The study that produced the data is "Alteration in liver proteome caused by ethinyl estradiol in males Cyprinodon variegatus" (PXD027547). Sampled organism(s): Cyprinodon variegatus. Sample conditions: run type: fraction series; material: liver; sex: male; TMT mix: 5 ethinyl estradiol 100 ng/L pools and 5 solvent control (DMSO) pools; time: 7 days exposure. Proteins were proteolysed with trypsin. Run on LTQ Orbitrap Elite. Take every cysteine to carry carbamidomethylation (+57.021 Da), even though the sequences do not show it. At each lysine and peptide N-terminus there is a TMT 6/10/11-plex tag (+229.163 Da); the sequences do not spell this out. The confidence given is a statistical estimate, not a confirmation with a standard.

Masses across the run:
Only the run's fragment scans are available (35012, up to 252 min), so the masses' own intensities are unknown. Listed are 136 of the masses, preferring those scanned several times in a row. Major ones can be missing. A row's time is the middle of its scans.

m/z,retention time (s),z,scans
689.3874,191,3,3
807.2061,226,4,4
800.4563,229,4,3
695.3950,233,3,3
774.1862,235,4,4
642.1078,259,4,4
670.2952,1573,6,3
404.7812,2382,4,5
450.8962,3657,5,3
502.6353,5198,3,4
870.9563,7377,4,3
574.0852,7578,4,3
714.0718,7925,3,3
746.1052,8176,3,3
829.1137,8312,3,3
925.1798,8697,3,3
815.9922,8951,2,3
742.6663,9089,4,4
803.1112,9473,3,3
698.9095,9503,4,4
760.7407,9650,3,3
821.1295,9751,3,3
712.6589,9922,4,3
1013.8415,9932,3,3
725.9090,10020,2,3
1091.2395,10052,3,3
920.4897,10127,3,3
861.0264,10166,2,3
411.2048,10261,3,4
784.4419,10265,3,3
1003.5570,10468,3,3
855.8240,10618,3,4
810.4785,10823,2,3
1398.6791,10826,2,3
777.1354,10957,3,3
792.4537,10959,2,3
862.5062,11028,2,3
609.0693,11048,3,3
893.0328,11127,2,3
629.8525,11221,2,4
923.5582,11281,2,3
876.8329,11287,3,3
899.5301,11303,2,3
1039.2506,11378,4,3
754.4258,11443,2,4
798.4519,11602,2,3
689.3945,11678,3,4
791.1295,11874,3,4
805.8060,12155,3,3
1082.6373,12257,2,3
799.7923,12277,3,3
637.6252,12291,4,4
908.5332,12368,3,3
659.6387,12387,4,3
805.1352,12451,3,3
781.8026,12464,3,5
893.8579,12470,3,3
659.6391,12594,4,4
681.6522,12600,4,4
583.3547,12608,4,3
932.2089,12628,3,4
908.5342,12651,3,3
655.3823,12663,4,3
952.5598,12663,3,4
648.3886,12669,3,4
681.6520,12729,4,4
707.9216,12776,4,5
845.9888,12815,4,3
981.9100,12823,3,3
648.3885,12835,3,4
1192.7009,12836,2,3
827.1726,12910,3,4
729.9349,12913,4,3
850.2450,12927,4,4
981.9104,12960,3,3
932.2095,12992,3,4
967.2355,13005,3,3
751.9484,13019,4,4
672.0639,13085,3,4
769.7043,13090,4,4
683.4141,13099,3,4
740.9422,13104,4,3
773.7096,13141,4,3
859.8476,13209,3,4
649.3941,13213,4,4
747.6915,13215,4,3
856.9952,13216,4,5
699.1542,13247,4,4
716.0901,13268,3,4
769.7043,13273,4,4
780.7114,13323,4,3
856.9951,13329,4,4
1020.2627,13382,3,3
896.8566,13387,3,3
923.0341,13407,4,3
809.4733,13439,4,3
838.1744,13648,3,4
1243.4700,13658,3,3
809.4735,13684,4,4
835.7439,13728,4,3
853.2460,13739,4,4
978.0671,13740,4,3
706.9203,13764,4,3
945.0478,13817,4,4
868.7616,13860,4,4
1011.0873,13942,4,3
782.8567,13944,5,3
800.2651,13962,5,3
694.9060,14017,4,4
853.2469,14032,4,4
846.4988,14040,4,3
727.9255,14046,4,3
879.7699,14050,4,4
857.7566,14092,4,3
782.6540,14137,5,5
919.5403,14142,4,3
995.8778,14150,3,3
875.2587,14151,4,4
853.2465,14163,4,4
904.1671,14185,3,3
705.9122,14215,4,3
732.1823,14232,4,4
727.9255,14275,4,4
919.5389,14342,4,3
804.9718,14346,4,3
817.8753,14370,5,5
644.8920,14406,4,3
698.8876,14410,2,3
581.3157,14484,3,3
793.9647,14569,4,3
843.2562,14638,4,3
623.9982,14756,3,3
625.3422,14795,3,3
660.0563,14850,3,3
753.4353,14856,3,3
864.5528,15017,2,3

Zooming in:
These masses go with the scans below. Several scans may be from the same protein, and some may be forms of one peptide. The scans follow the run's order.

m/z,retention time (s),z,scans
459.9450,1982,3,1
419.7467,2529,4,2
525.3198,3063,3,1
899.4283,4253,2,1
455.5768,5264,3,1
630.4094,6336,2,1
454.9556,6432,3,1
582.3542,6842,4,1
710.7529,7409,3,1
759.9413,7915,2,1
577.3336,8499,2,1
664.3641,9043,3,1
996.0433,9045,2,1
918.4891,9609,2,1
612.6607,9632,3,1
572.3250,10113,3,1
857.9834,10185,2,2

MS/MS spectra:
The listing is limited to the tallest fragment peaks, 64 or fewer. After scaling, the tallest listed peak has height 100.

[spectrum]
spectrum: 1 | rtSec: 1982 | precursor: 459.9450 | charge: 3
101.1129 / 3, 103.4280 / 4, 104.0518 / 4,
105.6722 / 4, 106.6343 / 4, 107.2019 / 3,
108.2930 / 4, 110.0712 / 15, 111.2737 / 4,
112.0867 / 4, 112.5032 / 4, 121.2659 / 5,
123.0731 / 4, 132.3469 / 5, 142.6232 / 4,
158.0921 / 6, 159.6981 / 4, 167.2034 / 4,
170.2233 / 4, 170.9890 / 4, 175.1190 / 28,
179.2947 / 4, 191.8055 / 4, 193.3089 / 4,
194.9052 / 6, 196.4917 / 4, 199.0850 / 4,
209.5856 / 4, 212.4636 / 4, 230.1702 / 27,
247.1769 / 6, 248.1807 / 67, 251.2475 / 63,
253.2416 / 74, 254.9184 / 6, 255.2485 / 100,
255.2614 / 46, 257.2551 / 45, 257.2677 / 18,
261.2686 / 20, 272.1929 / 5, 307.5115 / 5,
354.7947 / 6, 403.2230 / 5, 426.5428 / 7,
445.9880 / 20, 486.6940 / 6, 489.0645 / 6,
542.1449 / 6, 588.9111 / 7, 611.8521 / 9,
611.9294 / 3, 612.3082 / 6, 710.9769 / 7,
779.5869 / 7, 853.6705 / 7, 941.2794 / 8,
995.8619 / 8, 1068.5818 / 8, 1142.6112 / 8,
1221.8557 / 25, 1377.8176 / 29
Explained peaks: -
Top candidate: no reliable match

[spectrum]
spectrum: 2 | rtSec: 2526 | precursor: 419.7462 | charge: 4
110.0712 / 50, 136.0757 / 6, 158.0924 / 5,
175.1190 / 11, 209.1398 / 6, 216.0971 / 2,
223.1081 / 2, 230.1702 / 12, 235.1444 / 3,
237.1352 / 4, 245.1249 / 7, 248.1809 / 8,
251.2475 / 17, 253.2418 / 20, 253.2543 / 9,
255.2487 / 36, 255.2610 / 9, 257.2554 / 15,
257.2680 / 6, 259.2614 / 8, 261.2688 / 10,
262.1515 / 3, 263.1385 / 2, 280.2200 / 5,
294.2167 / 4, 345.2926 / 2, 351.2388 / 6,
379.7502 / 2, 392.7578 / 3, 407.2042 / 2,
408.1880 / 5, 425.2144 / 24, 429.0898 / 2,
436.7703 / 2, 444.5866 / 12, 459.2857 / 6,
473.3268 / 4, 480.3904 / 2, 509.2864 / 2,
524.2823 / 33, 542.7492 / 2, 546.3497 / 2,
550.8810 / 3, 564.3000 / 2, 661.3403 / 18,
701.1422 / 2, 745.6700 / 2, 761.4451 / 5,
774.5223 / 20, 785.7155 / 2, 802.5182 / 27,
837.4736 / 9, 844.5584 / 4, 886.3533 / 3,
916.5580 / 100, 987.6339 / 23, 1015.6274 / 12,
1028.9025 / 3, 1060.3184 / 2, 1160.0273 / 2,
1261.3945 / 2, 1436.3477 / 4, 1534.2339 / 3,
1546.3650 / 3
Explained peaks: 175.1190 is y1 +R; 262.1515 is y2 +S; 425.2144 is y3 +Y; 524.2823 is y4 +V; 661.3403 is y5 +H; 294.2167 is b1(2+) +K; 351.2388 is b2(2+) +N; 802.5182 is b3 +T; 916.5580 is b4 +N; 1015.6274 is b5 +V; 158.0924 is y1-NH3; 245.1249 is y2-NH3; 407.2042 is y3-H2O; 408.1880 is y3-NH3; 392.7578 is b3-H2O(2+); 774.5223 is a3; 987.6339 is a5; 209.1398 is int VH-CO; 216.0971 is int NT; 235.1444 is int VY-CO; 237.1352 is int VH; 263.1385 is int VY; 110.0712 is immonium H; 136.0757 is immonium Y; 230.1702 is whole tag
Top candidate: KNTNVHVYSR
Confidence: confident
Alternatives: none
From: Catalase (A0A3Q2EEA2)

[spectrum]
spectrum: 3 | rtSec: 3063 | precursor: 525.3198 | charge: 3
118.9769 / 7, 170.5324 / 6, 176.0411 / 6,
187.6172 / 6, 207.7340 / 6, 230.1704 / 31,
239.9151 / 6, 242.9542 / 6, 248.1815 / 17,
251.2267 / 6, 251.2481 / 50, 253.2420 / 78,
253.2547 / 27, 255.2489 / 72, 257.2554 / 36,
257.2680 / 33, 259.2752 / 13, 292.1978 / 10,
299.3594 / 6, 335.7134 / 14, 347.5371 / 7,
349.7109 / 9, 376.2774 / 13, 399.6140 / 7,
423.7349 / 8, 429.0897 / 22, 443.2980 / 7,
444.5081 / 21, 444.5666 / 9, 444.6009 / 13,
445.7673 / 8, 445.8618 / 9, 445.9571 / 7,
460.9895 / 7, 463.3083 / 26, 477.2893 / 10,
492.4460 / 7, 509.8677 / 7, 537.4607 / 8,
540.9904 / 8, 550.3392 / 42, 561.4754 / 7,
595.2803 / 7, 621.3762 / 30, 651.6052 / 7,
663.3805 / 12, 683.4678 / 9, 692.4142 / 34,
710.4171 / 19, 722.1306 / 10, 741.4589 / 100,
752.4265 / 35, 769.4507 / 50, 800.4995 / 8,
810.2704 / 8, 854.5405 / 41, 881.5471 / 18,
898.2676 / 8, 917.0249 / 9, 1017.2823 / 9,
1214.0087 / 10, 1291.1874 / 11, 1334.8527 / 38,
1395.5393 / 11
Explained peaks: 376.2774 is y1 +K; 463.3083 is y2 +S; 550.3392 is y3 +S; 621.3762 is y4 +A; 692.4142 is y5 +A; 349.7109 is b5(2+); 769.4507 is b6 +A; 477.2893 is b8(2+) +IA; 752.4265 is b6-NH3; 741.4589 is a6; 230.1704 is whole tag
Top candidate: RPGASAIAASSK
Confidence: confident
Alternatives: none
From: Catalase (A0A3Q2EEA2)

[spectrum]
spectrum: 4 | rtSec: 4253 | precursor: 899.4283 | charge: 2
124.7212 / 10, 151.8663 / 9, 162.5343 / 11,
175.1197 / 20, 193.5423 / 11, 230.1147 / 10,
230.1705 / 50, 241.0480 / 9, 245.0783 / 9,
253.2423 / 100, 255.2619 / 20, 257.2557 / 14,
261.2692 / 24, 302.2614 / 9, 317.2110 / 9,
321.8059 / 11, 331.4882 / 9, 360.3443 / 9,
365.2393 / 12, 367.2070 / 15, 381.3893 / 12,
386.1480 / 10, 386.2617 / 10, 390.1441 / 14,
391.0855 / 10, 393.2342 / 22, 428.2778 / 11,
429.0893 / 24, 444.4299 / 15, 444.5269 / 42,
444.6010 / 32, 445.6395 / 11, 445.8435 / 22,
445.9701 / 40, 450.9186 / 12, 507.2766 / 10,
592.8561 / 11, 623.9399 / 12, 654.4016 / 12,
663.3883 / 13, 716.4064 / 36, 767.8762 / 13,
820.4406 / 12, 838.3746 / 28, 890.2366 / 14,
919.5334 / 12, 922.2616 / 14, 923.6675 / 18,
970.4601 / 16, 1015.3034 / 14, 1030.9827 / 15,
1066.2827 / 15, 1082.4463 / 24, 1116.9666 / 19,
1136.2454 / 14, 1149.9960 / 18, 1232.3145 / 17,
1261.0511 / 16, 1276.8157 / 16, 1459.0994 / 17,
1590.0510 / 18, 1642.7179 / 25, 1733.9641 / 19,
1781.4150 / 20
Explained peaks: 175.1197 is y1 +R; 716.4064 is y6; 393.2342 is b1 +Y; 507.2766 is b2 +N; 838.3746 is b5 +SED; 1082.4463 is b7 +ED; 365.2393 is a1; 230.1705 is whole tag
Top candidate: YNSEDEDNVTQVR
Confidence: probable
Alternatives: none
From: Catalase (A0A3Q2EEA2)

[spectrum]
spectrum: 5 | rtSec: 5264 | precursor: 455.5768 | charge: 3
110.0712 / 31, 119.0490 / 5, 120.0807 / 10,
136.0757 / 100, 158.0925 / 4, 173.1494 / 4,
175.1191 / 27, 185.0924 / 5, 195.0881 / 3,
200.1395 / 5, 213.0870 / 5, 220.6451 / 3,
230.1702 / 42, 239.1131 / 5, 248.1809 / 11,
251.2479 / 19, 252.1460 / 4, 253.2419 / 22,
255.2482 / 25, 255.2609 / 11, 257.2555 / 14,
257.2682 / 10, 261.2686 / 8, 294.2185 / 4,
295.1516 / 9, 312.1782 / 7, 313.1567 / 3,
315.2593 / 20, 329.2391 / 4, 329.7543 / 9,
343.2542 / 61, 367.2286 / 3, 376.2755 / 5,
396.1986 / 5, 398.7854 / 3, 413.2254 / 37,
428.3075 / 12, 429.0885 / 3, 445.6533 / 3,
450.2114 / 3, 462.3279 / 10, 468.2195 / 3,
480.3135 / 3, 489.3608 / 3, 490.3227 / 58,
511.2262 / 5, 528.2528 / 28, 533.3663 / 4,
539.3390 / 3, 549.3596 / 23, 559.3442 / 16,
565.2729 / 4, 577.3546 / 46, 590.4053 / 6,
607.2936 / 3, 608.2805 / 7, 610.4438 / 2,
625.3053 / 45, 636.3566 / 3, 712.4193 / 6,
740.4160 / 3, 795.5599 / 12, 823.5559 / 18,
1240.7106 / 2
Explained peaks: 175.1191 is y1 +R; 312.1782 is y2 +H; 413.2254 is y3 +T; 528.2528 is y4 +D; 625.3053 is y5 +P; 313.1567 is y5(2+); 343.2542 is b1 +L; 490.3227 is b2 +F; 577.3546 is b3 +S; 740.4160 is b4 +Y; 158.0925 is y1-NH3; 295.1516 is y2-NH3; 396.1986 is y3-NH3; 511.2262 is y4-NH3; 607.2936 is y5-H2O; 608.2805 is y5-NH3; 559.3442 is b3-H2O; 315.2593 is a1; 462.3279 is a2; 549.3596 is a3; 712.4193 is a4; 185.0924 is int PD-CO; 213.0870 is int PD; 239.1131 is int TH; 110.0712 is immonium H; 120.0807 is immonium F; 136.0757 is immonium Y; 230.1702 is whole tag
Top candidate: LFSYPDTHR
Confidence: confident
Alternatives: none
From: Catalase (A0A3Q2EEA2)

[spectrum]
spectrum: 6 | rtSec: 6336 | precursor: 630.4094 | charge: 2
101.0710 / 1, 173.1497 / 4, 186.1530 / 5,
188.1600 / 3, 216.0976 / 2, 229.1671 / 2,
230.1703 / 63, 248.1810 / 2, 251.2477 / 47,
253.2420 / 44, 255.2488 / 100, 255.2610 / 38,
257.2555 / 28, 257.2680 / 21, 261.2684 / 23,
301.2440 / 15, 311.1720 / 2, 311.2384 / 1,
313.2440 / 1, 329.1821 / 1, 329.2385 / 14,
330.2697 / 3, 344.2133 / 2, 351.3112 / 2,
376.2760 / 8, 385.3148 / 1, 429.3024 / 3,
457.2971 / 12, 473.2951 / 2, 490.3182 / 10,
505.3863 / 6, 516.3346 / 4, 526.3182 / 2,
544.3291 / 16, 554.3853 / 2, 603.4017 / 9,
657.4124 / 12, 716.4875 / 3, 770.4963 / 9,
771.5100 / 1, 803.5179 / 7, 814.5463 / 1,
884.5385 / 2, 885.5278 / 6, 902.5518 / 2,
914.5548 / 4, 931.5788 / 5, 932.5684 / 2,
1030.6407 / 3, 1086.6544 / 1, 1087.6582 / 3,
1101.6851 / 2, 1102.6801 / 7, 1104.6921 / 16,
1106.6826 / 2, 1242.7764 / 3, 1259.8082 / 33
Explained peaks: 376.2760 is y1 +K; 490.3182 is y2 +N; 603.4017 is y3 +L; 716.4875 is y4 +L; 803.5179 is y5 +S; 931.5788 is y6 +Q; 329.2385 is b1 +V; 457.2971 is b2 +Q; 544.3291 is b3 +S; 657.4124 is b4 +L; 770.4963 is b5 +L; 884.5385 is b6 +N; 473.2951 is y2-NH3; 914.5548 is y6-NH3; 526.3182 is b3-H2O; 301.2440 is a1; 429.3024 is a2; 516.3346 is a3; 1259.8082 is precursor; 311.1720 is int QSL-H2O; 329.1821 is int QSL; 101.0710 is immonium Q; 230.1703 is whole tag
Top candidate: VQSLLNK
Confidence: probable
Alternatives: none
From: Catalase (A0A3Q2EEA2)

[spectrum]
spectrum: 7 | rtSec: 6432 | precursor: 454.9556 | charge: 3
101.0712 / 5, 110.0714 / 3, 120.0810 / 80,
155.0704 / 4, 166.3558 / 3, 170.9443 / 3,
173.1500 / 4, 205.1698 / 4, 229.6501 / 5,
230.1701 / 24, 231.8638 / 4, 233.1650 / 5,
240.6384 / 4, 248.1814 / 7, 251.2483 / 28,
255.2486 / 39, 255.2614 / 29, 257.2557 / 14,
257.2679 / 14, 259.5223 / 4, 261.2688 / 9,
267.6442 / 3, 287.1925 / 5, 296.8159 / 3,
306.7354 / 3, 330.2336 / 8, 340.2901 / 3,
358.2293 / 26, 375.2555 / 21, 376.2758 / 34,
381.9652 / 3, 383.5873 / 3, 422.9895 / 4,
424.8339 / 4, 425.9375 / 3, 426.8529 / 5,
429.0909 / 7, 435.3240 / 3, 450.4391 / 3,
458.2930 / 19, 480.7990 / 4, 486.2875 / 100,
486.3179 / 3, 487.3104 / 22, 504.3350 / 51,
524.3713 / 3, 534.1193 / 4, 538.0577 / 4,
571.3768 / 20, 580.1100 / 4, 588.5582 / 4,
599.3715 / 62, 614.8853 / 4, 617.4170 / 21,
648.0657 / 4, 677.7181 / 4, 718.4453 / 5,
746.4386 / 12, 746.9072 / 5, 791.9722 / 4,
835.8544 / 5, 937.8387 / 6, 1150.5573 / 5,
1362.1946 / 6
Explained peaks: 376.2758 is y1 +K; 504.3350 is y2 +Q; 617.4170 is y3 +I; 287.1925 is b1 +G; 358.2293 is b2 +A; 486.2875 is b3 +Q; 599.3715 is b4 +L; 746.4386 is b5 +F; 487.3104 is y2-NH3; 330.2336 is a2; 458.2930 is a3; 571.3768 is a4; 718.4453 is a5; 101.0712 is immonium Q; 120.0810 is immonium F; 230.1701 is whole tag
Top candidate: GAQLFIQK
Confidence: confident
Alternatives: none
From: Catalase (A0A3Q2EEA2)

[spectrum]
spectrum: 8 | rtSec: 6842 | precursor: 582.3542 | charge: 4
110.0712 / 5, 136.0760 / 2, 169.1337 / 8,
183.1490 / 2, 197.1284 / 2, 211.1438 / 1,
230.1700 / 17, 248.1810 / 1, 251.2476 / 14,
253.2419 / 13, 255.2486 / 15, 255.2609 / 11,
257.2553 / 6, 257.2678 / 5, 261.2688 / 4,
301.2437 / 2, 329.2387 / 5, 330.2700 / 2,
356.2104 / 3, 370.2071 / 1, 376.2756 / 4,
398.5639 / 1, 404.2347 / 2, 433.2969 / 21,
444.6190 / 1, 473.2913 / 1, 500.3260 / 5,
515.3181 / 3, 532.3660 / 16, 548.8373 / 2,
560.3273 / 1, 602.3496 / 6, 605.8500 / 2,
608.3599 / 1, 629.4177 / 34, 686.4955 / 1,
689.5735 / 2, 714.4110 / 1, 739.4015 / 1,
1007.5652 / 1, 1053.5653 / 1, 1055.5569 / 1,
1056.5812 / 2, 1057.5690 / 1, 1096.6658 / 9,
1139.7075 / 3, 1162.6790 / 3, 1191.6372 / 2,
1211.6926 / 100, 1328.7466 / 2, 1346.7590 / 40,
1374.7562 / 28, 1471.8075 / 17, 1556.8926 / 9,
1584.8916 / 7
Explained peaks: 376.2756 is y1 +K; 433.2969 is y2 +G; 532.3660 is y3 +V; 629.4177 is y4 +P; 329.2387 is b1 +V; 515.3181 is b2 +W; 602.3496 is b3 +S; 739.4015 is b4 +H; 370.2071 is b4(2+); 1096.6658 is b5 +K; 548.8373 is b5(2+); 1211.6926 is b6 +D; 1374.7562 is b7 +Y; 1471.8075 is b8 +P; 1584.8916 is b9 +L; 301.2437 is a1; 1346.7590 is a7; 1556.8926 is a9; 169.1337 is int PV-CO; 183.1490 is int PL-CO; 197.1284 is int PV; 211.1438 is int PL; 473.2913 is int KD; 110.0712 is immonium H; 136.0760 is immonium Y; 230.1700 is whole tag
Top candidate: VWSHKDYPLIPVGK
Confidence: confident
Alternatives: none
From: Catalase (A0A3Q2EEA2)

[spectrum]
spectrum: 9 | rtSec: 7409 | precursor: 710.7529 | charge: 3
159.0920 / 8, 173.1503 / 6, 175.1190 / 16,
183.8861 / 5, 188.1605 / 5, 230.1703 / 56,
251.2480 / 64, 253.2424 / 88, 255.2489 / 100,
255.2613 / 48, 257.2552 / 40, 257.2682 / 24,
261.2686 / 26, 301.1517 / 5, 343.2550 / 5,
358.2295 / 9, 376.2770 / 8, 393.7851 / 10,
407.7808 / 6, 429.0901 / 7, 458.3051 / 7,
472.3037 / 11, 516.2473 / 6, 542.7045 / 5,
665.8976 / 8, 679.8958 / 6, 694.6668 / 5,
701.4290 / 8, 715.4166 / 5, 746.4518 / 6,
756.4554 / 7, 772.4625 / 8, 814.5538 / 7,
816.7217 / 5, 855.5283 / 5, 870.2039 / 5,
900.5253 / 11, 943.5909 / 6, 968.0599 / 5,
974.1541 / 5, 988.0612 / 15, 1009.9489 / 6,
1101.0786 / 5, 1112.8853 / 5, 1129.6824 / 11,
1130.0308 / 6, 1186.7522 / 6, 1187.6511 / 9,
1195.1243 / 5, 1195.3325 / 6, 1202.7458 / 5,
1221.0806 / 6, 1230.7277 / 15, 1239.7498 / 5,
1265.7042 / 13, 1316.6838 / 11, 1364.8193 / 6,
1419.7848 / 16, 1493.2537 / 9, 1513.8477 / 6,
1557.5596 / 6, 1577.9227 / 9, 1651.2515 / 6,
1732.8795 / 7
Explained peaks: 175.1190 is y1 +R; 701.4290 is y6; 772.4625 is y7 +A; 900.5253 is y8 +Q; 1187.6511 is y10 +WT; 1316.6838 is y11 +E; 358.2295 is b1 +Q; 814.5538 is b3 +KV; 407.7808 is b3(2+); 943.5909 is b4 +E; 472.3037 is b4(2+); 1129.6824 is b5 +W; 1230.7277 is b6 +T; 679.8958 is b7(2+) +Q; 715.4166 is b8(2+) +A; 159.0920 is immonium W; 230.1703 is whole tag
Top candidate: QKVEWTQAIQTALR
Confidence: confident
Alternatives: none
From: Switch-associated protein 70 (A0A3Q2C9J9)

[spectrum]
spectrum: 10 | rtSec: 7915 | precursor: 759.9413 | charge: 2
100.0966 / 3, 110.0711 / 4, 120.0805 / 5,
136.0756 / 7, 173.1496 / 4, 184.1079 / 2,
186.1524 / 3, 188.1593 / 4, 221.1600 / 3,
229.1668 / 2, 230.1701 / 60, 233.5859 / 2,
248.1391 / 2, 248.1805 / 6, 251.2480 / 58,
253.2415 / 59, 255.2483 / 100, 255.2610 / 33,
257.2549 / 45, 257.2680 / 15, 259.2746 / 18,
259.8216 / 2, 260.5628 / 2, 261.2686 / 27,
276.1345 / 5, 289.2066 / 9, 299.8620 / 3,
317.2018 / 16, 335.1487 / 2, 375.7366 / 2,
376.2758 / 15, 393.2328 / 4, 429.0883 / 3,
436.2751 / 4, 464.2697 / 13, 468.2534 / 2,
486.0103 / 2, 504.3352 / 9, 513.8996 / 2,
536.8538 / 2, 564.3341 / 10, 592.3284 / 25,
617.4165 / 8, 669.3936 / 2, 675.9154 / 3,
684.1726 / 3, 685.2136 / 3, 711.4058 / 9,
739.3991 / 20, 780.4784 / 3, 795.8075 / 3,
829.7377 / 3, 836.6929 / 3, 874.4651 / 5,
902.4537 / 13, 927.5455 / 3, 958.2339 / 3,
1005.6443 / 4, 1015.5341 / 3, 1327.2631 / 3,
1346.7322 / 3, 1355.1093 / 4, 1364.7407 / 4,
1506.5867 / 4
Explained peaks: 376.2758 is y1 +K; 504.3352 is y2 +Q; 617.4165 is y3 +L; 780.4784 is y4 +Y; 927.5455 is y5 +F; 317.2018 is b1 +S; 464.2697 is b2 +F; 592.3284 is b3 +Q; 739.3991 is b4 +F; 902.4537 is b5 +Y; 1015.5341 is b6 +L; 289.2066 is a1; 436.2751 is a2; 564.3341 is a3; 711.4058 is a4; 874.4651 is a5; 120.0805 is immonium F; 136.0756 is immonium Y; 230.1701 is whole tag
Top candidate: SFQFYLQK
Confidence: confident
Alternatives: none
From: Histamine N-methyltransferase (A0A3Q2DCM0)

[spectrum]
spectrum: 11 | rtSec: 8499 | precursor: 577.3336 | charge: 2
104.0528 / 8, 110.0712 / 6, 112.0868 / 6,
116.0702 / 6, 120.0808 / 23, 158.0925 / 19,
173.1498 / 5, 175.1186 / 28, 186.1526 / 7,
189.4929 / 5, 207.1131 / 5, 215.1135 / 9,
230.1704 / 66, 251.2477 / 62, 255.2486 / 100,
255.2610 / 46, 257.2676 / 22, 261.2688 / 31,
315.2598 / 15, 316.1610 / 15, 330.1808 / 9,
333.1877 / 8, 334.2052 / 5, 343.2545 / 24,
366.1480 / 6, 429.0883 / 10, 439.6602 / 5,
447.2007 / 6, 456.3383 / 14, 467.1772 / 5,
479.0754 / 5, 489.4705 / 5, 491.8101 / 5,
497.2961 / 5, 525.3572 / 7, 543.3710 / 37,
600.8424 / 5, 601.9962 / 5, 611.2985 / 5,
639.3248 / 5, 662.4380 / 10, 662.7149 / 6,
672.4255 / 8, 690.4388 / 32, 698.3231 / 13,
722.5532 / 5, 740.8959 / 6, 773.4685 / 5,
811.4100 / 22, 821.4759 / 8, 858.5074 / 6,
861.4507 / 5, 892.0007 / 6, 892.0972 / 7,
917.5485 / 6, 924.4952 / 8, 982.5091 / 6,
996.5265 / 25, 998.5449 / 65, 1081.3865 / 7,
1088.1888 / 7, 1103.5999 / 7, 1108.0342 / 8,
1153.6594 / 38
Explained peaks: 175.1186 is y1 +R; 333.1877 is y3 +TG; 611.2985 is y5 +FM; 698.3231 is y6 +S; 811.4100 is y7 +L; 343.2545 is b1 +L; 456.3383 is b2 +L; 543.3710 is b3 +S; 690.4388 is b4 +F; 821.4759 is b5 +M; 158.0925 is y1-NH3; 215.1135 is y2-NH3; 316.1610 is y3-NH3; 447.2007 is y4-NH3; 525.3572 is b3-H2O; 672.4255 is b4-H2O; 315.2598 is a1; 1153.6594 is precursor; 366.1480 is int SFM; 104.0528 is immonium M; 112.0868 is immonium R-NH3; 120.0808 is immonium F; 230.1704 is whole tag
Top candidate: LLSFMTGR
Confidence: confident
Alternatives: none
From: Histamine N-methyltransferase (A0A3Q2DCM0)

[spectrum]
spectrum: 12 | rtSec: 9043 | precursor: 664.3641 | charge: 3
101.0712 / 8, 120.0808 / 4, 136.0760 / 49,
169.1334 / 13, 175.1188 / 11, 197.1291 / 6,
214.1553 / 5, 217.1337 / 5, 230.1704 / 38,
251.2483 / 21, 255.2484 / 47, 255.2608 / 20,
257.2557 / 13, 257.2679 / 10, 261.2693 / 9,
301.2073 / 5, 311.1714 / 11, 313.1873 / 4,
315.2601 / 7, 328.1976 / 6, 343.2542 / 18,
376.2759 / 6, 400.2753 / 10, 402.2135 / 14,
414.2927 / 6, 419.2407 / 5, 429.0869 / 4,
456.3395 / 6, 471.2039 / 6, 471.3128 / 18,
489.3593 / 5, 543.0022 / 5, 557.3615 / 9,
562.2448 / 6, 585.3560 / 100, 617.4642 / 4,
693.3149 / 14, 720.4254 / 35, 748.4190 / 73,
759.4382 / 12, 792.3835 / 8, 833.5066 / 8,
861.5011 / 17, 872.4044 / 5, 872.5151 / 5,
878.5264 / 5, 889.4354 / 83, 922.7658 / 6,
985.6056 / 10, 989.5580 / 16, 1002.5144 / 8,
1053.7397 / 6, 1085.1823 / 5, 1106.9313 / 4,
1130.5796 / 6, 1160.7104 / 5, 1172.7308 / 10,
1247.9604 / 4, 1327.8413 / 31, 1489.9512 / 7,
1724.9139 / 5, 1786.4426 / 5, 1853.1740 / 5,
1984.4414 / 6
Explained peaks: 175.1188 is y1 +R; 419.2407 is y3 +PF; 693.3149 is y5 +NC; 792.3835 is y6 +V; 889.4354 is y7 +P; 1002.5144 is y8 +I; 1130.5796 is y9 +Q; 343.2542 is b1 +L; 400.2753 is b2 +G; 471.3128 is b3 +A; 585.3560 is b4 +N; 748.4190 is b5 +Y; 861.5011 is b6 +L; 989.5580 is b7 +Q; 402.2135 is y3-NH3; 562.2448 is y4-NH3; 872.4044 is y7-NH3; 315.2601 is a1; 557.3615 is a4; 720.4254 is a5; 833.5066 is a6; 169.1334 is int PV-CO; 197.1291 is int PV; 311.1714 is int PVN; 471.2039 is int PVNC; 101.0712 is immonium Q; 120.0808 is immonium F; 136.0760 is immonium Y; 230.1704 is whole tag
Top candidate: LGANYLQIPVNCPFR
Confidence: confident
Alternatives: none
From: Catalase (A0A3Q2EEA2)

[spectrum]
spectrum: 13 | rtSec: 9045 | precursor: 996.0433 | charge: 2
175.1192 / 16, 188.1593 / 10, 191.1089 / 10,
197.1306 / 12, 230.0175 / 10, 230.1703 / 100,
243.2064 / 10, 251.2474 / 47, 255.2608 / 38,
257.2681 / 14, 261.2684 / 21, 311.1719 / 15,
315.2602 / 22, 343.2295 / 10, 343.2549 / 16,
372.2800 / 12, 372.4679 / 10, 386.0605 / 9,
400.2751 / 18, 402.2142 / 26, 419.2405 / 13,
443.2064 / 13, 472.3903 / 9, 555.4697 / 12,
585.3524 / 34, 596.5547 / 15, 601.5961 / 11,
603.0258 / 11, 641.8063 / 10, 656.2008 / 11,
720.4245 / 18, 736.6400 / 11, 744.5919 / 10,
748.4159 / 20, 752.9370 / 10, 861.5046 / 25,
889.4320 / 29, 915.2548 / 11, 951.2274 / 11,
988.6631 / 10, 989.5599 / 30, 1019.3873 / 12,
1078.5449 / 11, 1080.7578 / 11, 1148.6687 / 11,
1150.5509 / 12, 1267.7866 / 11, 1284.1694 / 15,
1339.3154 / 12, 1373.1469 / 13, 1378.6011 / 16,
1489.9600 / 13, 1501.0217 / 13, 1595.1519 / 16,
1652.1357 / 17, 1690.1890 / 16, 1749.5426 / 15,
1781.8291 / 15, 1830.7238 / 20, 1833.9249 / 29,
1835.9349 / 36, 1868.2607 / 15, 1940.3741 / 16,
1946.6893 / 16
The same neutral mass as scan 12, at another charge and at about the same time. The peaks in common include scan 12's b2, b4, b5, b6, b7, y1, y3 and y7.
Explained peaks: 175.1192 is y1 +R; 419.2405 is y3 +PF; 889.4320 is y7; 343.2549 is b1 +L; 400.2751 is b2 +G; 585.3524 is b4 +AN; 748.4159 is b5 +Y; 861.5046 is b6 +L; 989.5599 is b7 +Q; 402.2142 is y3-NH3; 315.2602 is a1; 372.2800 is a2; 720.4245 is a5; 311.1719 is int PVN; 230.1703 is whole tag
Top candidate: LGANYLQIPVNCPFR
Confidence: confident
Alternatives: none
From: Catalase (A0A3Q2EEA2)

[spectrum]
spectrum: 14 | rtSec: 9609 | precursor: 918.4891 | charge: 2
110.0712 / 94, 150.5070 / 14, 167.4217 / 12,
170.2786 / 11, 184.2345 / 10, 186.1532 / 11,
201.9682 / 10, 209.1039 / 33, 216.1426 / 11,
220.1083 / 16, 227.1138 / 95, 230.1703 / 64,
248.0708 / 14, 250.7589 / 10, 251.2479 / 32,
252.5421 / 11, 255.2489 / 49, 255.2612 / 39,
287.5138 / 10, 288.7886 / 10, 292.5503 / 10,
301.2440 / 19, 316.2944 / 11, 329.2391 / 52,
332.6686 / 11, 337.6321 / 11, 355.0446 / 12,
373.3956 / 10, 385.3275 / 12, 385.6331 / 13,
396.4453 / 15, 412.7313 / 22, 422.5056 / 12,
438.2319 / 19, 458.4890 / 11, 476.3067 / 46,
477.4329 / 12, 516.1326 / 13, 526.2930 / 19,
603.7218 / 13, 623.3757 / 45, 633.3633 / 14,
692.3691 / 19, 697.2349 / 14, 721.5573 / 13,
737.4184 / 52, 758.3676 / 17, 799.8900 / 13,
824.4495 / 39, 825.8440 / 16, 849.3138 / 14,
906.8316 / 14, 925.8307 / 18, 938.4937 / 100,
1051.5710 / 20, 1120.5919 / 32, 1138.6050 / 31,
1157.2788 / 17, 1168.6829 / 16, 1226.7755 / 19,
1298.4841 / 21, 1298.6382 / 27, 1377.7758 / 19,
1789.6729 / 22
Explained peaks: 227.1138 is y2 +HA; 329.2391 is b1 +V; 476.3067 is b2 +F; 623.3757 is b3 +F; 737.4184 is b4 +N; 824.4495 is b5 +S; 938.4937 is b6 +N; 1051.5710 is b7 +L; 1138.6050 is b8 +S; 1298.6382 is b9 +C; 209.1039 is y2-H2O; 1120.5919 is b8-H2O; 301.2440 is a1; 248.0708 is int SC; 110.0712 is immonium H; 230.1703 is whole tag
Top candidate: VFFNSNLSCIVVHA
Confidence: confident
Alternatives: none
From: Histamine N-methyltransferase (A0A3Q2DCM0)

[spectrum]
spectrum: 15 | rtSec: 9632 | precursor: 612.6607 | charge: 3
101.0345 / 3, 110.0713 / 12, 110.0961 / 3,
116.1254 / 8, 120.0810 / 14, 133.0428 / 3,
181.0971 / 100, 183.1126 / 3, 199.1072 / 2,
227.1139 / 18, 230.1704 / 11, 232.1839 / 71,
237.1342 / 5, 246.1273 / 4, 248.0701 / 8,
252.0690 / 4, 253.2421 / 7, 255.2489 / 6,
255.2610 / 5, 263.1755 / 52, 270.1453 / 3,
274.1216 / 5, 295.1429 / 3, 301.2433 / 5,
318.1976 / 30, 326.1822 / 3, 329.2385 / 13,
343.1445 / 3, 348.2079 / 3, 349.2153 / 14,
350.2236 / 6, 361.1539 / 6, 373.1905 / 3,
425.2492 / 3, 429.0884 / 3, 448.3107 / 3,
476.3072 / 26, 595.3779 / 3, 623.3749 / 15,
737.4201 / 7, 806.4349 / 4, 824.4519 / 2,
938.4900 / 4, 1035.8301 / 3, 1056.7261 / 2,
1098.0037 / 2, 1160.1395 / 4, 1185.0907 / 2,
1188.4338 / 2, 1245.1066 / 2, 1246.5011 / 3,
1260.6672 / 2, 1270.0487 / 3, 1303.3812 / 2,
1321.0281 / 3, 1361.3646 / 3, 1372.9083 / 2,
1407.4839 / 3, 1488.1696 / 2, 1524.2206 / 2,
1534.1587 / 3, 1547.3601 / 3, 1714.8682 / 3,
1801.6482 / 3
Same neutral mass as scan 14, at another charge and at about the same time. Recurring here: scan 14's b1, b2, b3, b4, b5, b6 and y2.
Explained peaks: 227.1139 is y2 +HA; 326.1822 is y3 +V; 425.2492 is y4 +V; 329.2385 is b1 +V; 476.3072 is b2 +F; 623.3749 is b3 +F; 737.4201 is b4 +N; 824.4519 is b5 +S; 938.4900 is b6 +N; 806.4349 is b5-H2O; 301.2433 is a1; 448.3107 is a2; 595.3779 is a3; 343.1445 is int LSC-H2O; 361.1539 is int LSC; 373.1905 is int CIV; 110.0713 is immonium H; 120.0810 is immonium F; 133.0428 is immonium C(cam); 230.1704 is whole tag
Top candidate: VFFNSNLSCIVVHA
Confidence: confident
Alternatives: none
From: Histamine N-methyltransferase (A0A3Q2DCM0)

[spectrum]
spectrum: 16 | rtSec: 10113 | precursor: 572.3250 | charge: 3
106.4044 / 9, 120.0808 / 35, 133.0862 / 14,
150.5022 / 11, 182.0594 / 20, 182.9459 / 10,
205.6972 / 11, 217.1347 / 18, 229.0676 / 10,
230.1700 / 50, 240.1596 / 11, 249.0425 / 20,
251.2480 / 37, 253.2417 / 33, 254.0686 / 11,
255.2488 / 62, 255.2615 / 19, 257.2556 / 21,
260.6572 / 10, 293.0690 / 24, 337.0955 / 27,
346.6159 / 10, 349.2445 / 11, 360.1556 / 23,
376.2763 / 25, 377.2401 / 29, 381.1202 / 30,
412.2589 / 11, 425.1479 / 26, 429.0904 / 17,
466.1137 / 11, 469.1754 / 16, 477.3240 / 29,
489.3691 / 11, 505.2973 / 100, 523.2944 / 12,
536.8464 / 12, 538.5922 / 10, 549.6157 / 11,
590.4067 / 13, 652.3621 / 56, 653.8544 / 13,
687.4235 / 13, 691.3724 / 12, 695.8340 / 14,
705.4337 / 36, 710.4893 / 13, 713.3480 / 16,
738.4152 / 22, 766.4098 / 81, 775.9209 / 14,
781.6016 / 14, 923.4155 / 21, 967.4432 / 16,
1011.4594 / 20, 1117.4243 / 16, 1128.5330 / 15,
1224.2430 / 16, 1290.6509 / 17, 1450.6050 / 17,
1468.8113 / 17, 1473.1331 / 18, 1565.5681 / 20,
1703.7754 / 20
Explained peaks: 376.2763 is y1 +K; 477.3240 is y2 +T; 590.4067 is y3 +L; 705.4337 is y4 +D; 377.2401 is b1 +F; 505.2973 is b2 +Q; 652.3621 is b3 +F; 766.4098 is b4 +N; 687.4235 is y4-H2O; 523.2944 is y7-H2O(2+); 349.2445 is a1; 738.4152 is a4; 360.1556 is int PFD; 120.0808 is immonium F; 230.1700 is whole tag
Top candidate: FQFNPFDLTK
Confidence: confident
Alternatives: none
From: Catalase (A0A3Q2EEA2)

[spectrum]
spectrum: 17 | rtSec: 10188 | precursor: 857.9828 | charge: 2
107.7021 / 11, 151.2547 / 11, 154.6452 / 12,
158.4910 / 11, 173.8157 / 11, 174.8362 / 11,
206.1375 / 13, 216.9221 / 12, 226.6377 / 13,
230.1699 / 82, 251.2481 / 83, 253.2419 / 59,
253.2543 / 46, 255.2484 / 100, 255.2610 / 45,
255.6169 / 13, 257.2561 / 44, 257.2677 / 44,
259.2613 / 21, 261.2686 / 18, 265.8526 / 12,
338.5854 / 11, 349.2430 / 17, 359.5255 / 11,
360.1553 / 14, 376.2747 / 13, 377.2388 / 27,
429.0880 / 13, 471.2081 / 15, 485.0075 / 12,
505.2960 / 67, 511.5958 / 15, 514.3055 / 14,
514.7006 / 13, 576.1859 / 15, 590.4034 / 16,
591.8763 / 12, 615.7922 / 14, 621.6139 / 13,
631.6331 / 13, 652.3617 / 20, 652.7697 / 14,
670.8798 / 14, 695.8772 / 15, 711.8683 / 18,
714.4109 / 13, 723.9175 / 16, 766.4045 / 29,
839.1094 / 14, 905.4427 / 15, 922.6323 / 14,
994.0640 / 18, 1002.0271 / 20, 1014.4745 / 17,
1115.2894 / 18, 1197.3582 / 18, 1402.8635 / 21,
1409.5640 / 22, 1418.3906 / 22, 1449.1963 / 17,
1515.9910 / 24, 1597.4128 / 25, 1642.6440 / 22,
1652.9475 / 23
Same neutral mass as scan 16, in a different charge state. Recurring here: scan 16's b1, b2, b3, b4, y1 and y3.
Explained peaks: 376.2747 is y1 +K; 590.4034 is y3 +LT; 377.2388 is b1 +F; 505.2960 is b2 +Q; 652.3617 is b3 +F; 766.4045 is b4 +N; 349.2430 is a1; 230.1699 is whole tag
Top candidate: FQFNPFDLTK
Confidence: probable
Alternatives: none
From: Catalase (A0A3Q2EEA2)

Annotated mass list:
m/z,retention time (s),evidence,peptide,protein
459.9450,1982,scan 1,unlabelled,-
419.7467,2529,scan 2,KNTNVHVYSR,Catalase (A0A3Q2EEA2)
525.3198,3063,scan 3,RPGASAIAASSK,Catalase (A0A3Q2EEA2)
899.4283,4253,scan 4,YNSEDEDNVTQVR,Catalase (A0A3Q2EEA2)
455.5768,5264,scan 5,LFSYPDTHR,Catalase (A0A3Q2EEA2)
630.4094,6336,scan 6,VQSLLNK,Catalase (A0A3Q2EEA2)
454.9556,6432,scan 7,GAQLFIQK,Catalase (A0A3Q2EEA2)
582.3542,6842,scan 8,VWSHKDYPLIPVGK,Catalase (A0A3Q2EEA2)
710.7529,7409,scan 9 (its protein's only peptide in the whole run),QKVEWTQAIQTALR,Switch-associated protein 70 (A0A3Q2C9J9) (rests on one peptide)
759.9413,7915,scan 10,SFQFYLQK,Histamine N-methyltransferase (A0A3Q2DCM0)
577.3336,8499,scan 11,LLSFMTGR,Histamine N-methyltransferase (A0A3Q2DCM0)
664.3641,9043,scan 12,LGANYLQIPVNCPFR,Catalase (A0A3Q2EEA2)
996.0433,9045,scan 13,LGANYLQIPVNCPFR,Catalase (A0A3Q2EEA2)
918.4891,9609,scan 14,VFFNSNLSCIVVHA,Histamine N-methyltransferase (A0A3Q2DCM0)
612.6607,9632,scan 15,VFFNSNLSCIVVHA,Histamine N-methyltransferase (A0A3Q2DCM0)
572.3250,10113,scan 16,FQFNPFDLTK,Catalase (A0A3Q2EEA2)
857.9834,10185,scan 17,FQFNPFDLTK,Catalase (A0A3Q2EEA2)

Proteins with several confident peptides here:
- Scans 2, 3, 4, 5, 6, 7, 8, 12, 13, 16 and 17: 9 peptides of Catalase (A0A3Q2EEA2). These scans cover residues 292-315, 355-363, 366-380, 432-444, 469-476, 493-499 and 506-526 of its 527 residues.
- Scans 10, 11, 14 and 15: 3 peptides of Histamine N-methyltransferase (A0A3Q2DCM0). These scans cover residues 17-24, 240-247 and 278-291 of its 291 residues.